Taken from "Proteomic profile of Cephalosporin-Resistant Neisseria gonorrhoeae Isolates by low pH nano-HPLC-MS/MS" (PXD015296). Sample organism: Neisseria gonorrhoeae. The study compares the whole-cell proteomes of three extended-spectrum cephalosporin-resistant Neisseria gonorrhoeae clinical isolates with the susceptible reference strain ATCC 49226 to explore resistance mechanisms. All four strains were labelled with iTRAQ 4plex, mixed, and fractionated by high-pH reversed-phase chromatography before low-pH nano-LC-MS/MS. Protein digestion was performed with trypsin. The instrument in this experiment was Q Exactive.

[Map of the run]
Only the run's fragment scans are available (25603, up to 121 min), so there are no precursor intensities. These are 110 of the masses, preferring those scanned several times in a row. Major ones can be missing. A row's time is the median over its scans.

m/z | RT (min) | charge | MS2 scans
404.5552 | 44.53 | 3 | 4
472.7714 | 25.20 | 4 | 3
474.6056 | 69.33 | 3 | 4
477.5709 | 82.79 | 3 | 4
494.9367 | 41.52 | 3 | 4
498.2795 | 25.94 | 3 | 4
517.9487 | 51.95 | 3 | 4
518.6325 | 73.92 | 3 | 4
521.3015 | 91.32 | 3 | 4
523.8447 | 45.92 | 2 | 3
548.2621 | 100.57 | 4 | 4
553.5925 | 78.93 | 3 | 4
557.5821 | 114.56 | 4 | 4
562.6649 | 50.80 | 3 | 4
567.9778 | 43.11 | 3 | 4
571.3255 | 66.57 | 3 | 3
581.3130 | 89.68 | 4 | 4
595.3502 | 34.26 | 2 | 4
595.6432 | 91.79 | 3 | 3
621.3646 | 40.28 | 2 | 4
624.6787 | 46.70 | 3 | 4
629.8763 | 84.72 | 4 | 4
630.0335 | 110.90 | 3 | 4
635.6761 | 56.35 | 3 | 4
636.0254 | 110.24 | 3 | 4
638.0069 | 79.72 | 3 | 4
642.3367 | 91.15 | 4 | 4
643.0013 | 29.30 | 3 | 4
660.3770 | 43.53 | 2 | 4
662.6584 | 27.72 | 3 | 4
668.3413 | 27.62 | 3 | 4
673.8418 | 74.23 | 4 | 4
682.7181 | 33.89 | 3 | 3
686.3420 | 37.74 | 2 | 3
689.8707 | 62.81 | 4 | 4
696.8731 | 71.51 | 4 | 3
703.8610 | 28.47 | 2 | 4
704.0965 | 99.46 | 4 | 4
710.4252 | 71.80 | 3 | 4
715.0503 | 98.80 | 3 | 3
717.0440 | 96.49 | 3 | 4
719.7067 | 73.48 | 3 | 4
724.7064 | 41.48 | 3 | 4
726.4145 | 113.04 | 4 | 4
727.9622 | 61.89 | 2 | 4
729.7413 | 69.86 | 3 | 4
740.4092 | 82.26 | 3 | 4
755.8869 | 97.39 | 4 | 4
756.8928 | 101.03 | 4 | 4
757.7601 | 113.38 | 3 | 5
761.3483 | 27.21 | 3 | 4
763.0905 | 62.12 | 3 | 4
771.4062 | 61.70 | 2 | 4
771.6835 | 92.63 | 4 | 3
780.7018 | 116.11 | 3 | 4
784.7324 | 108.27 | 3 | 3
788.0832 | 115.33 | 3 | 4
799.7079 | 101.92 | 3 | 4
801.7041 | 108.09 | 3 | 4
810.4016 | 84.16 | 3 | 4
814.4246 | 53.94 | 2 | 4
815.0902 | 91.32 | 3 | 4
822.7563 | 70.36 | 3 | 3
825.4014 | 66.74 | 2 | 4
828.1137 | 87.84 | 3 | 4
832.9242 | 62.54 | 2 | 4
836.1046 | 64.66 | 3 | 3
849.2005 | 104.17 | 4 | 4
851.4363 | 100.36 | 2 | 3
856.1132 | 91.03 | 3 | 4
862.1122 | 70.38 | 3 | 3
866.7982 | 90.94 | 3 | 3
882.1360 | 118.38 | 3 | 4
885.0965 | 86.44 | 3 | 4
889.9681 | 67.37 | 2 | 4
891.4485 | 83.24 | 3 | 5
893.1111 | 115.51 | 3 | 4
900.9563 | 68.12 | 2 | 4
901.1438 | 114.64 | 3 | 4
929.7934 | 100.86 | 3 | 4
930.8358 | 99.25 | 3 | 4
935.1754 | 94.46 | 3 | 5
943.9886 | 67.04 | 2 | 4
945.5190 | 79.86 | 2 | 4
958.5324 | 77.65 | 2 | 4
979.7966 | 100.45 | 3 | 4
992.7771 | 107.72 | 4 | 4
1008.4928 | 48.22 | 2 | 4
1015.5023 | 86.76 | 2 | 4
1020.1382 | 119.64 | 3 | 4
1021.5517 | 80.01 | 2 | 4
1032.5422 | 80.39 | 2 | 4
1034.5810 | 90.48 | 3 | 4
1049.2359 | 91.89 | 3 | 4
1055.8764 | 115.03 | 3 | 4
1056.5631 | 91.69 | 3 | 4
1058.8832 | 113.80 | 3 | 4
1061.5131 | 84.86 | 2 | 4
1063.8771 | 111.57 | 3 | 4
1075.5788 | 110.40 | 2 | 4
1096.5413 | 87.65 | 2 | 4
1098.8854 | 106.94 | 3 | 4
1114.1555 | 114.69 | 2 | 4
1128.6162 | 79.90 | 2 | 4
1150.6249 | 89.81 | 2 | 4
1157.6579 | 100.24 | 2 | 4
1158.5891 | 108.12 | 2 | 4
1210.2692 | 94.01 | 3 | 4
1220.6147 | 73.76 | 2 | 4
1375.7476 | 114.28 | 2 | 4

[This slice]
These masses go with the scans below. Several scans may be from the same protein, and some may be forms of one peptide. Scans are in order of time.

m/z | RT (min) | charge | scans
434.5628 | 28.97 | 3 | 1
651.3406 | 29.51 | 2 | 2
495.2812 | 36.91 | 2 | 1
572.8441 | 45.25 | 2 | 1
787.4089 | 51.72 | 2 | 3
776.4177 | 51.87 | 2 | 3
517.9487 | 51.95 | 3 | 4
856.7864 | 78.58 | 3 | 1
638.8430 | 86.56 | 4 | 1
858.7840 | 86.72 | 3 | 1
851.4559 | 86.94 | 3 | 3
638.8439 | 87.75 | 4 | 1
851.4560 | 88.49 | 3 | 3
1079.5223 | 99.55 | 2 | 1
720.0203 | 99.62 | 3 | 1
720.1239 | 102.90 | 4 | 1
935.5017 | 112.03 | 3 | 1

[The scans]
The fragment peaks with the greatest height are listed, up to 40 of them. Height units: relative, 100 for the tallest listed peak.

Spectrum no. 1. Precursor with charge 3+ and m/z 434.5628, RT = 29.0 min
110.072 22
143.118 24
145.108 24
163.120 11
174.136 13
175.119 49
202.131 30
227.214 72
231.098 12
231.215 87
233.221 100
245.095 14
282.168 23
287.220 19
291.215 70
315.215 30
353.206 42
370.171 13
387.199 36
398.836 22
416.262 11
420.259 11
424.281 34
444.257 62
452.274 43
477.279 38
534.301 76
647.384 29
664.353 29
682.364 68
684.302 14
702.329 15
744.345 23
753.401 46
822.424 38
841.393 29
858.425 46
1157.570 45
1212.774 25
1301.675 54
What it could be:
- [iTRAQ4plex]-GIEPSMRPDR	very strong, 99%
Protein: Fimbrial assembly protein (WHOF_01227C, A0AB74EHG5)
Annotation: 145.108 whole tag | 174.136 a1 | 175.119 y1 | 202.131 b1 | 287.220 a2 | 315.215 b2 | 370.171 y3-NH3 | 387.199 y3 | 416.262 a3 | 444.257 b3 | 744.345 y6-NH3 | 841.393 y7-NH3 | 858.425 y7 | 1301.675 p
Likely also present: [iTRAQ4plex]-HAVTEASPM[Oxidation]LGGEK[iTRAQ4plex] [z=4] - 291.215 y1 | 353.206 b2 | 420.259 y2 | 452.274 b3 | 477.279 y3 | 534.301 y4 | 647.384 y5 | 682.364 b5 | 753.401 b6

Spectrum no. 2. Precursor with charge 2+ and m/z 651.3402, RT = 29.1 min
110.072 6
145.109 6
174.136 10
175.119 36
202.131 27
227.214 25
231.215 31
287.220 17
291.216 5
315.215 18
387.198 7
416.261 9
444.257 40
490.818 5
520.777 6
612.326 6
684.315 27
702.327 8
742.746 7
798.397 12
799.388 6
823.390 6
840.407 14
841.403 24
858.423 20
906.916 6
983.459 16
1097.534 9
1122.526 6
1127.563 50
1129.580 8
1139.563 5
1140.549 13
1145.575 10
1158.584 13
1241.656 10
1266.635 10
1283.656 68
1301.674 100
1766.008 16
Same neutral mass as scan 1, at another charge and at about the same time. Shared peaks include that scan's b1, b2, b3, y1, y3 and y7.
What it could be:
- [iTRAQ4plex]-GIEPSMRPDR	very strong, 99%
Protein: Fimbrial assembly protein (WHOF_01227C, A0AB74EHG5)
Annotation: 145.109 whole tag | 174.136 a1 | 175.119 y1 | 202.131 b1 | 287.220 a2 | 315.215 b2 | 387.198 y3 | 416.261 a3 | 444.257 b3 | 684.315 int PSMRPD | 840.407 y7-H2O | 841.403 y7-NH3 | 858.423 y7 | 1127.563 b9 | 1301.674 p

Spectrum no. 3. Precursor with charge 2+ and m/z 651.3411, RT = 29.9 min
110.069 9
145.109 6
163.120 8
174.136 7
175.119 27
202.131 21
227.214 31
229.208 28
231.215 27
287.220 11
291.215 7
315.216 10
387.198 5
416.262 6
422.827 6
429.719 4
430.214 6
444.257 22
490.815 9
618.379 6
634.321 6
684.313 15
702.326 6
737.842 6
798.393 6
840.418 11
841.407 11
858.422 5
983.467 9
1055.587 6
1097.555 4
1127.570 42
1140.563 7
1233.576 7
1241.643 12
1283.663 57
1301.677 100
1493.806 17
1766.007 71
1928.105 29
Same neutral mass as scan 1, in a different charge state. Recurring here: scan 1's b1, b2, b3, y1, y3 and y7.
What it could be:
- [iTRAQ4plex]-GIEPSMRPDR	strong, 95%
Protein: Fimbrial assembly protein (WHOF_01227C, A0AB74EHG5)
Annotation: 145.109 whole tag | 174.136 a1 | 175.119 y1 | 202.131 b1 | 287.220 a2 | 315.216 b2 | 387.198 y3 | 416.262 a3 | 429.719 y7 2+ | 444.257 b3 | 684.313 int PSMRPD | 840.418 y7-H2O | 841.407 y7-NH3 | 858.422 y7 | 1127.570 b9 | 1301.677 p

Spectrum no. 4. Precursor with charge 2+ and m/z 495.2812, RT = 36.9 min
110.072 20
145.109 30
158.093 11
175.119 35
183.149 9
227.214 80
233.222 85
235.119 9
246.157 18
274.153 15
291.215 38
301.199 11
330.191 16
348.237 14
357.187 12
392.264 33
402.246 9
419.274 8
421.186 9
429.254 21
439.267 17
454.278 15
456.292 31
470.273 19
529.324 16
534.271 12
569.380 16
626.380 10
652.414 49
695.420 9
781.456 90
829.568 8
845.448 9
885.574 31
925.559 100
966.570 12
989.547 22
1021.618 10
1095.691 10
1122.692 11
What it could be:
- [iTRAQ4plex]-EM[Oxidation]LPLAR	very strong, 99%
Protein: Thiol:disulfide interchange protein (dsbA_2, A0A1D3FV29)
Annotation: 145.109 whole tag | 158.093 y1-NH3 | 175.119 y1 | 246.157 y2 | 274.153 b1 | 357.187 b2-CH4SO | 421.186 b2 | 439.267 y4-NH3 | 456.292 y4 | 470.273 b3-CH4SO | 534.271 b3 | 569.380 y5 | 652.414 y6-CH4SO

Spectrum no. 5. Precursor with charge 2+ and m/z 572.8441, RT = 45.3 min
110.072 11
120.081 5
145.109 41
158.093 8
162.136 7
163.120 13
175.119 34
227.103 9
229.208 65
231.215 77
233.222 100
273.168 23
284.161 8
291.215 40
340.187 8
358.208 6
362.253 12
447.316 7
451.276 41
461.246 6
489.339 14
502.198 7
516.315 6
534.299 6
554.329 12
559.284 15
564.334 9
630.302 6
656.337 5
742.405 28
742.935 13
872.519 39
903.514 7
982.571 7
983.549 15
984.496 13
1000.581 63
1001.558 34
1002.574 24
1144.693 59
What it could be:
- [iTRAQ4plex]-QSTLPVSLR	weak, 50%
- none of these	weak, 50%
Protein: 3-methyl-2-oxobutanoate hydroxymethyltransferase (panB, Q5F9F9), if the peptide is right
Annotation: 145.109 whole tag | 158.093 y1-NH3 | 175.119 y1 | 273.168 b1 | 358.208 y3-NH3 | 461.246 b3 | 554.329 y5-NH3 | 564.334 p-NH3 2+ | 872.519 y8

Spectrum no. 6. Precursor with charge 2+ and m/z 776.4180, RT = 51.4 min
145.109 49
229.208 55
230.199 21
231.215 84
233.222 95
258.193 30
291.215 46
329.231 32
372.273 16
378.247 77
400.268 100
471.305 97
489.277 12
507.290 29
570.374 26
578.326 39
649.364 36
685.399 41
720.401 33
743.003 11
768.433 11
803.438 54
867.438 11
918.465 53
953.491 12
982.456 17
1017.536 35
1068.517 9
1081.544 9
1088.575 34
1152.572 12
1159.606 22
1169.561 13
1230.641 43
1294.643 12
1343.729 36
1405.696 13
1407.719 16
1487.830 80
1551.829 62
What it could be:
- [iTRAQ4plex]-LAAAVDM[Oxidation]AAAESK[iTRAQ4plex]	very strong, 99%
Protein: Thiol:disulfide interchange protein (dsbA_2, A0A1D3FV29)
Annotation: 145.109 whole tag | 230.199 a1 | 258.193 b1 | 291.215 y1 | 329.231 b2 | 372.273 a3 | 378.247 y2 | 400.268 b3 | 471.305 b4 | 489.277 y3-H2O | 507.290 y3 | 570.374 b5 | 578.326 y4 | 649.364 y5 | 685.399 b6 | 720.401 y6 | 768.433 b7-CH4SO | 803.438 y7-CH4SO | 867.438 y7 | 918.465 y8-CH4SO | 982.456 y8 | 1017.536 y9-CH4SO | 1088.575 y10-CH4SO | 1152.572 y10 | 1159.606 y11-CH4SO | 1230.641 y12-CH4SO | 1294.643 y12 | 1551.829 p

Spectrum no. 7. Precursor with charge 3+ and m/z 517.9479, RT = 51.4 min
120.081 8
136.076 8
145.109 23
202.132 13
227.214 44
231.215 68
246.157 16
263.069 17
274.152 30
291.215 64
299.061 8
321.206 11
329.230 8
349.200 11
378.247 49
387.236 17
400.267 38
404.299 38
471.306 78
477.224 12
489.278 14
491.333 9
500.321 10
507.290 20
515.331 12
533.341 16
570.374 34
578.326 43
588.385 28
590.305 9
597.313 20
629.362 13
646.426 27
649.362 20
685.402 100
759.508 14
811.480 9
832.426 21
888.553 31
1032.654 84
The same neutral mass as scan 6, in a different charge state and at about the same time. Shared peaks include scan 6's b4, b5, b6, y1, y2, y3, y4 and y5.
What it could be:
- [iTRAQ4plex]-LAAAVDM[Oxidation]AAAESK[iTRAQ4plex]	very strong, 99%
Protein: Thiol:disulfide interchange protein (dsbA_2, A0A1D3FV29)
Annotation: 145.109 whole tag | 263.069 int DM[Oxidation] | 291.215 y1 | 329.230 b2 | 378.247 y2 | 400.267 b3 | 471.306 b4 | 489.278 y3-H2O | 507.290 y3 | 570.374 b5 | 578.326 y4 | 649.362 y5 | 685.402 b6

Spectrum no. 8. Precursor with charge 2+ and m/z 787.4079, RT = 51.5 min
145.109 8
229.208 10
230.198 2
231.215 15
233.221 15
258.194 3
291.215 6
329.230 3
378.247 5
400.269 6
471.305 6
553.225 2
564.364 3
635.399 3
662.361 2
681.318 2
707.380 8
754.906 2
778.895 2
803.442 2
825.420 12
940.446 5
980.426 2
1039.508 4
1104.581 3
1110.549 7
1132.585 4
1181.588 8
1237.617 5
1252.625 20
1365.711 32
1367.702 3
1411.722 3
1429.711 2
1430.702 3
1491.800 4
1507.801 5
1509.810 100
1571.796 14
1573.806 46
What it could be:
- [iTRAQ4plex]-LAAAVDM[Oxidation]AAAESK[iTRAQ4plex] and a sodium ion in place of a proton (+21.982 Da), position not fixed by the fragments	weak, 40%
- none of these	weak, 60%
Protein: Thiol:disulfide interchange protein (dsbA_2, A0A1D3FV29), if the peptide is right
Annotation: 145.109 whole tag | 230.198 a1 | 258.194 b1 | 291.215 y1 | 329.230 b2 | 378.247 y2 | 400.269 b3 | 471.305 b4 | 778.895 p-NH3 2+ | 825.420 y7-CH4SO | 940.446 y8-CH4SO | 1039.508 y9-CH4SO | 1110.549 y10-CH4SO | 1181.588 y11-CH4SO | 1252.625 y12-CH4SO | 1573.806 p

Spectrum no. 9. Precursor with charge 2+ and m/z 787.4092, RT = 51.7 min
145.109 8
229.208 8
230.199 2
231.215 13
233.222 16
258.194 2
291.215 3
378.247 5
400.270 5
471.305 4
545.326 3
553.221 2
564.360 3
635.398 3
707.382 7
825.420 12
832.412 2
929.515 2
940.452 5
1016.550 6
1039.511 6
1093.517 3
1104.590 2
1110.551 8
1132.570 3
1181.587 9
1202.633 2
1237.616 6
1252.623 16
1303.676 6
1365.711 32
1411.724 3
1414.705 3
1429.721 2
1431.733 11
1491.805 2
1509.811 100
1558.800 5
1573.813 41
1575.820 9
What it could be:
- [iTRAQ4plex]-LAAAVDM[Oxidation]AAAESK[iTRAQ4plex] plus a sodium ion in place of a proton (+21.982 Da), site not determined	weak, 40%
- none of these	weak, 60%
Protein: Thiol:disulfide interchange protein (dsbA_2, A0A1D3FV29), if the peptide is right
Annotation: 145.109 whole tag | 230.199 a1 | 258.194 b1 | 291.215 y1 | 378.247 y2 | 400.270 b3 | 471.305 b4 | 707.382 b6 | 940.452 y8-CH4SO | 1039.511 y9-CH4SO | 1110.551 y10-CH4SO | 1132.570 b11-CH4SO | 1181.587 y11-CH4SO | 1252.623 y12-CH4SO | 1573.813 p

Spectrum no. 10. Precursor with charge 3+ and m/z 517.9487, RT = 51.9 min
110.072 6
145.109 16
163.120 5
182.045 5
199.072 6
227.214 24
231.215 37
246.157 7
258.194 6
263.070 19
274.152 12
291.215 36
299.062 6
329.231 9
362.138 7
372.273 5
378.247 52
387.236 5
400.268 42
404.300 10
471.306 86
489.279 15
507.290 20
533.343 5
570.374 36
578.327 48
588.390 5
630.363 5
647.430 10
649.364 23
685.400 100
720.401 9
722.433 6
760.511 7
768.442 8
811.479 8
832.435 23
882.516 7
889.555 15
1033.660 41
Same precursor as scan 7. Shared peaks include that scan's b4, b5, b6, y1, y2, y3, y4 and y5.
What it could be:
- [iTRAQ4plex]-LAAAVDM[Oxidation]AAAESK[iTRAQ4plex]	very strong, 99%
Protein: Thiol:disulfide interchange protein (dsbA_2, A0A1D3FV29)
Annotation: 145.109 whole tag | 258.194 b1 | 263.070 int DM[Oxidation] | 291.215 y1 | 329.231 b2 | 362.138 int VDM[Oxidation] | 372.273 a3 | 378.247 y2 | 400.268 b3 | 471.306 b4 | 489.279 y3-H2O | 507.290 y3 | 570.374 b5 | 578.327 y4 | 649.364 y5 | 685.400 b6 | 720.401 y6 | 768.442 b7-CH4SO | 832.435 b7

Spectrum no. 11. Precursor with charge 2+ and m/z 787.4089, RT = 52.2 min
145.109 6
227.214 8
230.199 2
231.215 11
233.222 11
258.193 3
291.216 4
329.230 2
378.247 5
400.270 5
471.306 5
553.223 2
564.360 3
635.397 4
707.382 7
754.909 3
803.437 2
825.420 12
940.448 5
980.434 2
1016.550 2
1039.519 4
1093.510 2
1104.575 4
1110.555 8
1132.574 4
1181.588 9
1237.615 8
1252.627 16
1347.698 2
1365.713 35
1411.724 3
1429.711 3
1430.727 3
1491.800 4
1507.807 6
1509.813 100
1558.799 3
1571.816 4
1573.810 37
What it could be:
- [iTRAQ4plex]-LAAAVDM[Oxidation]AAAESK[iTRAQ4plex] plus a sodium ion in place of a proton (+21.982 Da), site not determined	weak, 40%
- none of these	weak, 60%
Protein: Thiol:disulfide interchange protein (dsbA_2, A0A1D3FV29), if the peptide is right
Annotation: 145.109 whole tag | 230.199 a1 | 258.193 b1 | 291.216 y1 | 329.230 b2 | 378.247 y2 | 400.270 b3 | 471.306 b4 | 707.382 b6 | 803.437 y7-CH4SO | 940.448 y8-CH4SO | 1039.519 y9-CH4SO | 1110.555 y10-CH4SO | 1132.574 b11-CH4SO | 1181.588 y11-CH4SO | 1252.627 y12-CH4SO | 1573.810 p

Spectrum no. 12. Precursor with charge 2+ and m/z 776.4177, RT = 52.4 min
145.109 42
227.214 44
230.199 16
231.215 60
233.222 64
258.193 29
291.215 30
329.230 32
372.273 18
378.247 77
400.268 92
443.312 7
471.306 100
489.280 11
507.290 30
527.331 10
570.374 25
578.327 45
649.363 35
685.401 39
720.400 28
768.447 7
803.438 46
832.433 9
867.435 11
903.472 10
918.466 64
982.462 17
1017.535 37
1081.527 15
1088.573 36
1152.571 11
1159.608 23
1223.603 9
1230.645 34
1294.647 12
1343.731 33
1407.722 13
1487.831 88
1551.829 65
Same precursor as scan 6. The peaks in common include that scan's y3, y4, y5, y6, y7, y8, y10 and y12.
What it could be:
- [iTRAQ4plex]-LAAAVDM[Oxidation]AAAESK[iTRAQ4plex]	very strong, 99%
Protein: Thiol:disulfide interchange protein (dsbA_2, A0A1D3FV29)
Annotation: 145.109 whole tag | 230.199 a1 | 258.193 b1 | 291.215 y1 | 329.230 b2 | 372.273 a3 | 378.247 y2 | 400.268 b3 | 443.312 a4 | 471.306 b4 | 489.280 y3-H2O | 507.290 y3 | 570.374 b5 | 578.327 y4 | 649.363 y5 | 685.401 b6 | 720.400 y6 | 803.438 y7-CH4SO | 832.433 b7 | 867.435 y7 | 903.472 b8 | 918.466 y8-CH4SO | 982.462 y8 | 1017.535 y9-CH4SO | 1081.527 y9 | 1088.573 y10-CH4SO | 1152.571 y10 | 1159.608 y11-CH4SO | 1223.603 y11 | 1230.645 y12-CH4SO | 1294.647 y12 | 1551.829 p

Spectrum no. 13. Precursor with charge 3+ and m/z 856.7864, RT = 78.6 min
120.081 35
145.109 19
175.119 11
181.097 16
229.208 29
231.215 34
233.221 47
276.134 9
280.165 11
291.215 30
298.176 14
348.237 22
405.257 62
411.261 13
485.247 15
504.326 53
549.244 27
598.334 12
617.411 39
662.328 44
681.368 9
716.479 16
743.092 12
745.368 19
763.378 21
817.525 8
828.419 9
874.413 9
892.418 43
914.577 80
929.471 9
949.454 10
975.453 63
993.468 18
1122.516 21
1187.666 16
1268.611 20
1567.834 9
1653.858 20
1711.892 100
What it could be:
- [iTRAQ4plex]-M[Oxidation]QELTETFQIDGTPTVIVGGK[iTRAQ4plex]	very strong, 99%
Protein: Thiol:disulfide interchange protein (dsbA_2, A0A1D3FV29)
Annotation: 120.081 imm(F) | 145.109 whole tag | 276.134 int FQ | 280.165 int PTV-H2O | 291.215 y1 | 298.176 int PTV | 348.237 y2 | 405.257 y3 | 411.261 int PTVI | 485.247 b3-CH4SO | 504.326 y4 | 549.244 b3 | 598.334 b4-CH4SO | 617.411 y5 | 662.328 b4 | 716.479 y6 | 745.368 b5-H2O | 763.378 b5 | 817.525 y7 | 828.419 b6-CH4SO | 874.413 b6-H2O | 892.418 b6 | 914.577 y8 | 929.471 b7-CH4SO | 975.453 b7-H2O | 993.468 b7 | 1122.516 b8-H2O | 1187.666 y11

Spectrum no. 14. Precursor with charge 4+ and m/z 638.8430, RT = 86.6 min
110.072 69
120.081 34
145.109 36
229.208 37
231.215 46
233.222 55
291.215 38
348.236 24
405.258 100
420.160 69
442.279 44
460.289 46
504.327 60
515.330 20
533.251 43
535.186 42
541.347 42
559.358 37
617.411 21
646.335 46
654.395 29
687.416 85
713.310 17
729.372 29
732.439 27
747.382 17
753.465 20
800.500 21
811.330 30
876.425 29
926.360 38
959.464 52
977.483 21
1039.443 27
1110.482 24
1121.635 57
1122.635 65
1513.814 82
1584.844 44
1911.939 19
Against scan 13, the neutral mass is about 15.99 Da lighter. The peaks in common include that scan's y1, y2, y3, y4 and y5. Shifted by that mass: that scan's b3 to 533.251, b4 to 646.335, b5 to 747.382, b6 to 876.425.
What it could be:
- [iTRAQ4plex]-MQELTETFQIDGTPTVIVGGK[iTRAQ4plex]	very strong, 99%
Protein: Thiol:disulfide interchange protein (dsbA_2, A0A1D3FV29)
Annotation: 120.081 imm(F) | 145.109 whole tag | 291.215 y1 | 348.236 y2 | 405.258 y3 | 504.327 y4 | 533.251 b3 | 617.411 y5 | 646.335 b4 | 729.372 b5-H2O | 747.382 b5 | 800.500 y7-NH3 | 876.425 b6 | 959.464 b7-H2O

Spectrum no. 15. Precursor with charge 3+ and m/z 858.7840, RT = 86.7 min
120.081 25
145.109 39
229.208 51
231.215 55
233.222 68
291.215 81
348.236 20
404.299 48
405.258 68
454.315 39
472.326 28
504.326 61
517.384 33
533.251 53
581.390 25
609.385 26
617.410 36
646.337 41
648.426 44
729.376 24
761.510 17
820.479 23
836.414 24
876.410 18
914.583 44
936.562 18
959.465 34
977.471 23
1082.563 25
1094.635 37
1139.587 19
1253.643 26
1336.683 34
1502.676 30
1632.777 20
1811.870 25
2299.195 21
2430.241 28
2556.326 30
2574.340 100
Against scan 14, the neutral mass is about 21.99 Da heavier. Shared peaks include scan 14's b3, b4, y1, y2, y3, y4 and y5.
What it could be:
- [iTRAQ4plex]-MQELTETFQIDGTPTVIVGGK[iTRAQ4plex] with a sodium ion in place of a proton (+21.982 Da); the site is not settled	strong, 90%
Protein: Thiol:disulfide interchange protein (dsbA_2, A0A1D3FV29)
Annotation: 120.081 imm(F) | 145.109 whole tag | 291.215 y1 | 348.236 y2 | 405.258 y3 | 504.326 y4 | 533.251 b3 | 617.410 y5 | 646.337 b4 | 729.376 b5-H2O | 914.583 y8 | 959.465 b7-H2O | 977.471 b7 | 2299.195 y20 | 2574.340 p

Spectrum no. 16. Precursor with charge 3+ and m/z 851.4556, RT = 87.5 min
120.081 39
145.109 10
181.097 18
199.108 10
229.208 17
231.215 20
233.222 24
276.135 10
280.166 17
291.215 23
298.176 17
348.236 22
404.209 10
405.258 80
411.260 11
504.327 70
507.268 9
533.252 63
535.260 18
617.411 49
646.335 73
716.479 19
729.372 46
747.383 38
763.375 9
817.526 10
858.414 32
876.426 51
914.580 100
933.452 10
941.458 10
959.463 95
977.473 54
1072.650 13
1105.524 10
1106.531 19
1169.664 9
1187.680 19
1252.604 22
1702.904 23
The same neutral mass as scan 14, at another charge. Shared peaks include that scan's b4, b5, b6, y1, y2, y3, y4 and y5.
What it could be:
- [iTRAQ4plex]-MQELTETFQIDGTPTVIVGGK[iTRAQ4plex]	very strong, 99%
Protein: Thiol:disulfide interchange protein (dsbA_2, A0A1D3FV29)
Annotation: 120.081 imm(F) | 145.109 whole tag | 181.097 int TP-H2O | 199.108 int TP | 276.135 int FQ | 280.166 int PTV-H2O | 291.215 y1 | 298.176 int PTV | 348.236 y2 | 404.209 b2 | 405.258 y3 | 411.260 int PTVI | 504.327 y4 | 533.252 b3 | 617.411 y5 | 646.335 b4 | 716.479 y6 | 729.372 b5-H2O | 747.383 b5 | 817.526 y7 | 858.414 b6-H2O | 876.426 b6 | 914.580 y8 | 959.463 b7-H2O | 977.473 b7 | 1072.650 y10 | 1106.531 b8-H2O | 1169.664 y11-H2O | 1187.680 y11 | 1252.604 b9

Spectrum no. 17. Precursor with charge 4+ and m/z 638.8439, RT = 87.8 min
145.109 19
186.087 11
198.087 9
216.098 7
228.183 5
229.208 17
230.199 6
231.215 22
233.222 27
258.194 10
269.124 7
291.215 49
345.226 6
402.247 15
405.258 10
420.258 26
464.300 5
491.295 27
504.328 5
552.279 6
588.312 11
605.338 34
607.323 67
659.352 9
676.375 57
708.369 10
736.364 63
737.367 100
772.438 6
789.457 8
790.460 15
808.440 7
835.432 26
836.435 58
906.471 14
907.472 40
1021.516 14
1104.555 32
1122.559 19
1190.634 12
The same neutral mass as scan 16, in a different charge state and at about the same time. Shared peaks include scan 16's y1, y3 and y4.
What it could be:
- [iTRAQ4plex]-MQELTETFQIDGTPTVIVGGK[iTRAQ4plex]	weak, 60%
- [iTRAQ4plex]-IAEGLAAAERGK[iTRAQ4plex]SDFEQAEK[iTRAQ4plex]	very weak, 10%
- none of these	very weak, 30%
The evidence is split between these peptides.
Protein: Thiol:disulfide interchange protein (dsbA_2, A0A1D3FV29), if the peptide is right
Annotation (best match): 145.109 whole tag | 291.215 y1 | 405.258 y3 | 504.328 y4
Likely also present: [iTRAQ4plex]-ISFDEVANTLANAEK[iTRAQ4plex] [z=3] - 345.226 b2 | 420.258 y2 | 491.295 y3 | 605.338 y4 | 607.323 b4 | 676.375 y5 | 736.364 b5 | 789.457 y6 | 835.432 b6 | 906.471 b7

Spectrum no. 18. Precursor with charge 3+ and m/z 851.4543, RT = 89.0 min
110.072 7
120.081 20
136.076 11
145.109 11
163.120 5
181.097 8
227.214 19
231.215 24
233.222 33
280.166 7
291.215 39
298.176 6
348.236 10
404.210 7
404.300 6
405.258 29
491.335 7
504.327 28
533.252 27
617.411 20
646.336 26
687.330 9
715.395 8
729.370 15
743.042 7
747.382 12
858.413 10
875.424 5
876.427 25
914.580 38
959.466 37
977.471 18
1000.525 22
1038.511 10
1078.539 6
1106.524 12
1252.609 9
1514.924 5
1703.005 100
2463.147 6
The same neutral mass as scan 14, in a different charge state, but 2 min later. Shared peaks include that scan's b4, b5, b6, y1, y2, y3, y4 and y5.
What it could be:
- [iTRAQ4plex]-MQELTETFQIDGTPTVIVGGK[iTRAQ4plex]	very strong, 99%
Protein: Thiol:disulfide interchange protein (dsbA_2, A0A1D3FV29)
Annotation: 120.081 imm(F) | 145.109 whole tag | 280.166 int PTV-H2O | 291.215 y1 | 298.176 int PTV | 348.236 y2 | 404.210 b2 | 405.258 y3 | 504.327 y4 | 533.252 b3 | 617.411 y5 | 646.336 b4 | 729.370 b5-H2O | 747.382 b5 | 858.413 b6-H2O | 876.427 b6 | 914.580 y8 | 959.466 b7-H2O | 977.471 b7 | 1106.524 b8-H2O | 1252.609 b9

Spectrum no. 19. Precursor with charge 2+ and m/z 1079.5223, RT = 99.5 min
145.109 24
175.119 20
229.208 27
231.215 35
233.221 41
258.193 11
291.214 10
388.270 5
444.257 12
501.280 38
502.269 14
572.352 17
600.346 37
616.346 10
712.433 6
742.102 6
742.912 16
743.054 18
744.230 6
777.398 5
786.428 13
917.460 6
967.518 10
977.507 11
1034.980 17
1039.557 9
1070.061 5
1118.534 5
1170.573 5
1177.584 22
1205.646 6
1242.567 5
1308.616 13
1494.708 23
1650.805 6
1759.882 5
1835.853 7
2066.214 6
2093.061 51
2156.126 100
What it could be:
- [iTRAQ4plex]-LEGGVWMAETTEFLQM[Oxidation]R	moderate, 75%
- [iTRAQ4plex]-LEGGVWM[Oxidation]AETTEFLQMR	very weak, 15%
Same sequence; the site is what is uncertain.
Protein: 3-methyl-2-oxobutanoate hydroxymethyltransferase (panB, Q5F9F9)
Annotation (best match): 145.109 whole tag | 175.119 y1 | 258.193 b1 | 444.257 b3 | 501.280 b4 | 572.352 a5 | 600.346 b5 | 786.428 b6 | 917.460 b7 | 977.507 y8-CH4SO | 1177.584 y10-CH4SO | 1494.708 y12-CH4SO

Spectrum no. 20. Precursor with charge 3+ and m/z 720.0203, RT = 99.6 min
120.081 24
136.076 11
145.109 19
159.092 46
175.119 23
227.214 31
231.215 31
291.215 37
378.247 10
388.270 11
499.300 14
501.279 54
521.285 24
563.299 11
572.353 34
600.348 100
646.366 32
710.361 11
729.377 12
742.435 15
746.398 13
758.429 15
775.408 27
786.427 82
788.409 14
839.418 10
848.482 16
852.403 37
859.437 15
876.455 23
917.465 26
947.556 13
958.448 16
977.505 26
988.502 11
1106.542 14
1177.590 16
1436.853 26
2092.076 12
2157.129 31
What it could be:
- [iTRAQ4plex]-LEGGVWMAETTEFLQM[Oxidation]R	very strong, 99%
Protein: 3-methyl-2-oxobutanoate hydroxymethyltransferase (panB, Q5F9F9)
Annotation: 120.081 imm(F) | 145.109 whole tag | 159.092 imm(W) | 175.119 y1 | 499.300 y4-CH4SO | 501.279 b4 | 563.299 y4 | 572.353 a5 | 600.348 b5 | 646.366 y5-CH4SO | 710.361 y5 | 758.429 a6 | 775.408 y6-CH4SO | 786.427 b6 | 839.418 y6 | 876.455 y7-CH4SO | 917.465 b7 | 977.505 y8-CH4SO | 988.502 b8 | 1106.542 y9-CH4SO | 1177.590 y10-CH4SO

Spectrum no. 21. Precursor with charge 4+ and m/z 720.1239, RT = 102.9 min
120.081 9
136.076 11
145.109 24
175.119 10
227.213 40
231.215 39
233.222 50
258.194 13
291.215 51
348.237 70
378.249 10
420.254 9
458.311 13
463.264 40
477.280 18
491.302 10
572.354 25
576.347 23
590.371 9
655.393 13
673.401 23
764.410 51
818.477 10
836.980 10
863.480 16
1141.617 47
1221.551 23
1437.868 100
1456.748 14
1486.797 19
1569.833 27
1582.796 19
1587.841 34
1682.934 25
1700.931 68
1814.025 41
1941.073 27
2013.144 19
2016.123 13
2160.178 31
What it could be:
- [iTRAQ4plex]-YK[iTRAQ4plex]VEFADWESGMNTIDLLADK[iTRAQ4plex]	strong, 90%
Protein: Thiol:disulfide interchange protein (dsbA_2, A0A1D3FV29)
Annotation: 120.081 imm(F) | 136.076 imm(Y) | 145.109 whole tag | 291.215 y1 | 477.280 y3 | 572.354 y4-H2O | 590.371 y4 | 818.477 y6 | 1141.617 b7 | 1456.748 b9 | 1582.796 b11-H2O

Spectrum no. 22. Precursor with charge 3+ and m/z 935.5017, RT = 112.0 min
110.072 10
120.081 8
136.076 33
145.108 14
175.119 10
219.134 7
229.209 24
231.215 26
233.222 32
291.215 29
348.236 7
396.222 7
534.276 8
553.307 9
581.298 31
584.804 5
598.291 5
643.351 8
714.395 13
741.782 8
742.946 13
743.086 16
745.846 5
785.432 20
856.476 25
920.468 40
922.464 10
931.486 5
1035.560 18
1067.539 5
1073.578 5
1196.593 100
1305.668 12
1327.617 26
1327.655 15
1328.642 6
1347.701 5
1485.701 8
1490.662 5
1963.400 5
What it could be: unidentified

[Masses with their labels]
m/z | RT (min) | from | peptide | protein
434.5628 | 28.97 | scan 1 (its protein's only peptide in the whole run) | [iTRAQ4plex]-GIEPSMRPDR | Fimbrial assembly protein (A0AB74EHG5) (rests on one peptide)
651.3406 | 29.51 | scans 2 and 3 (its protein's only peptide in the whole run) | [iTRAQ4plex]-GIEPSMRPDR | Fimbrial assembly protein (A0AB74EHG5) (rests on one peptide)
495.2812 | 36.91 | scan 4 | [iTRAQ4plex]-EM[Oxidation]LPLAR | Thiol:disulfide interchange protein (A0A1D3FV29)
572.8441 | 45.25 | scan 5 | [iTRAQ4plex]-QSTLPVSLR (only a guess) | panB, if the peptide is right
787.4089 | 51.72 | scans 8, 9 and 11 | [iTRAQ4plex]-LAAAVDM[Oxidation]AAAESK[iTRAQ4plex] and a sodium ion in place of a proton (+21.982 Da), position not fixed by the fragments (only a guess) | Thiol:disulfide interchange protein (A0A1D3FV29), if the peptide is right
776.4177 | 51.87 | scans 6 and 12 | [iTRAQ4plex]-LAAAVDM[Oxidation]AAAESK[iTRAQ4plex] | Thiol:disulfide interchange protein (A0A1D3FV29)
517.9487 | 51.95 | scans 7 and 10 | [iTRAQ4plex]-LAAAVDM[Oxidation]AAAESK[iTRAQ4plex] | Thiol:disulfide interchange protein (A0A1D3FV29)
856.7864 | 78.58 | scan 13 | [iTRAQ4plex]-M[Oxidation]QELTETFQIDGTPTVIVGGK[iTRAQ4plex] | Thiol:disulfide interchange protein (A0A1D3FV29)
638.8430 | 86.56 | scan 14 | [iTRAQ4plex]-MQELTETFQIDGTPTVIVGGK[iTRAQ4plex] | Thiol:disulfide interchange protein (A0A1D3FV29)
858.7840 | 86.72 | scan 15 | [iTRAQ4plex]-MQELTETFQIDGTPTVIVGGK[iTRAQ4plex] + a sodium ion in place of a proton (+21.982 Da) (site open) | Thiol:disulfide interchange protein (A0A1D3FV29)
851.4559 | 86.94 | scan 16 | [iTRAQ4plex]-MQELTETFQIDGTPTVIVGGK[iTRAQ4plex] | Thiol:disulfide interchange protein (A0A1D3FV29)
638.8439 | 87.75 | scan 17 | [iTRAQ4plex]-MQELTETFQIDGTPTVIVGGK[iTRAQ4plex] (uncertain) | Thiol:disulfide interchange protein (A0A1D3FV29), if the peptide is right
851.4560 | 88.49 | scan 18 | [iTRAQ4plex]-MQELTETFQIDGTPTVIVGGK[iTRAQ4plex] | Thiol:disulfide interchange protein (A0A1D3FV29)
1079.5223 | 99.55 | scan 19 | [iTRAQ4plex]-LEGGVWMAETTEFLQM[Oxidation]R (site uncertain) | panB
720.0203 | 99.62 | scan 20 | [iTRAQ4plex]-LEGGVWMAETTEFLQM[Oxidation]R | panB
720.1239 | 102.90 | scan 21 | [iTRAQ4plex]-YK[iTRAQ4plex]VEFADWESGMNTIDLLADK[iTRAQ4plex] | Thiol:disulfide interchange protein (A0A1D3FV29)
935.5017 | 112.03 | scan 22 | no label | -

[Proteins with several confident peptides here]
- Scans 4, 6, 7, 10, 12, 13, 14, 15, 16, 18 and 21: 4 peptides of Thiol:disulfide interchange protein (dsbA_2, A0A1D3FV29). These scans cover residues 108-127 and 182-223 of its 232 residues. Scans 8, 9, 11 and 17 may belong here too.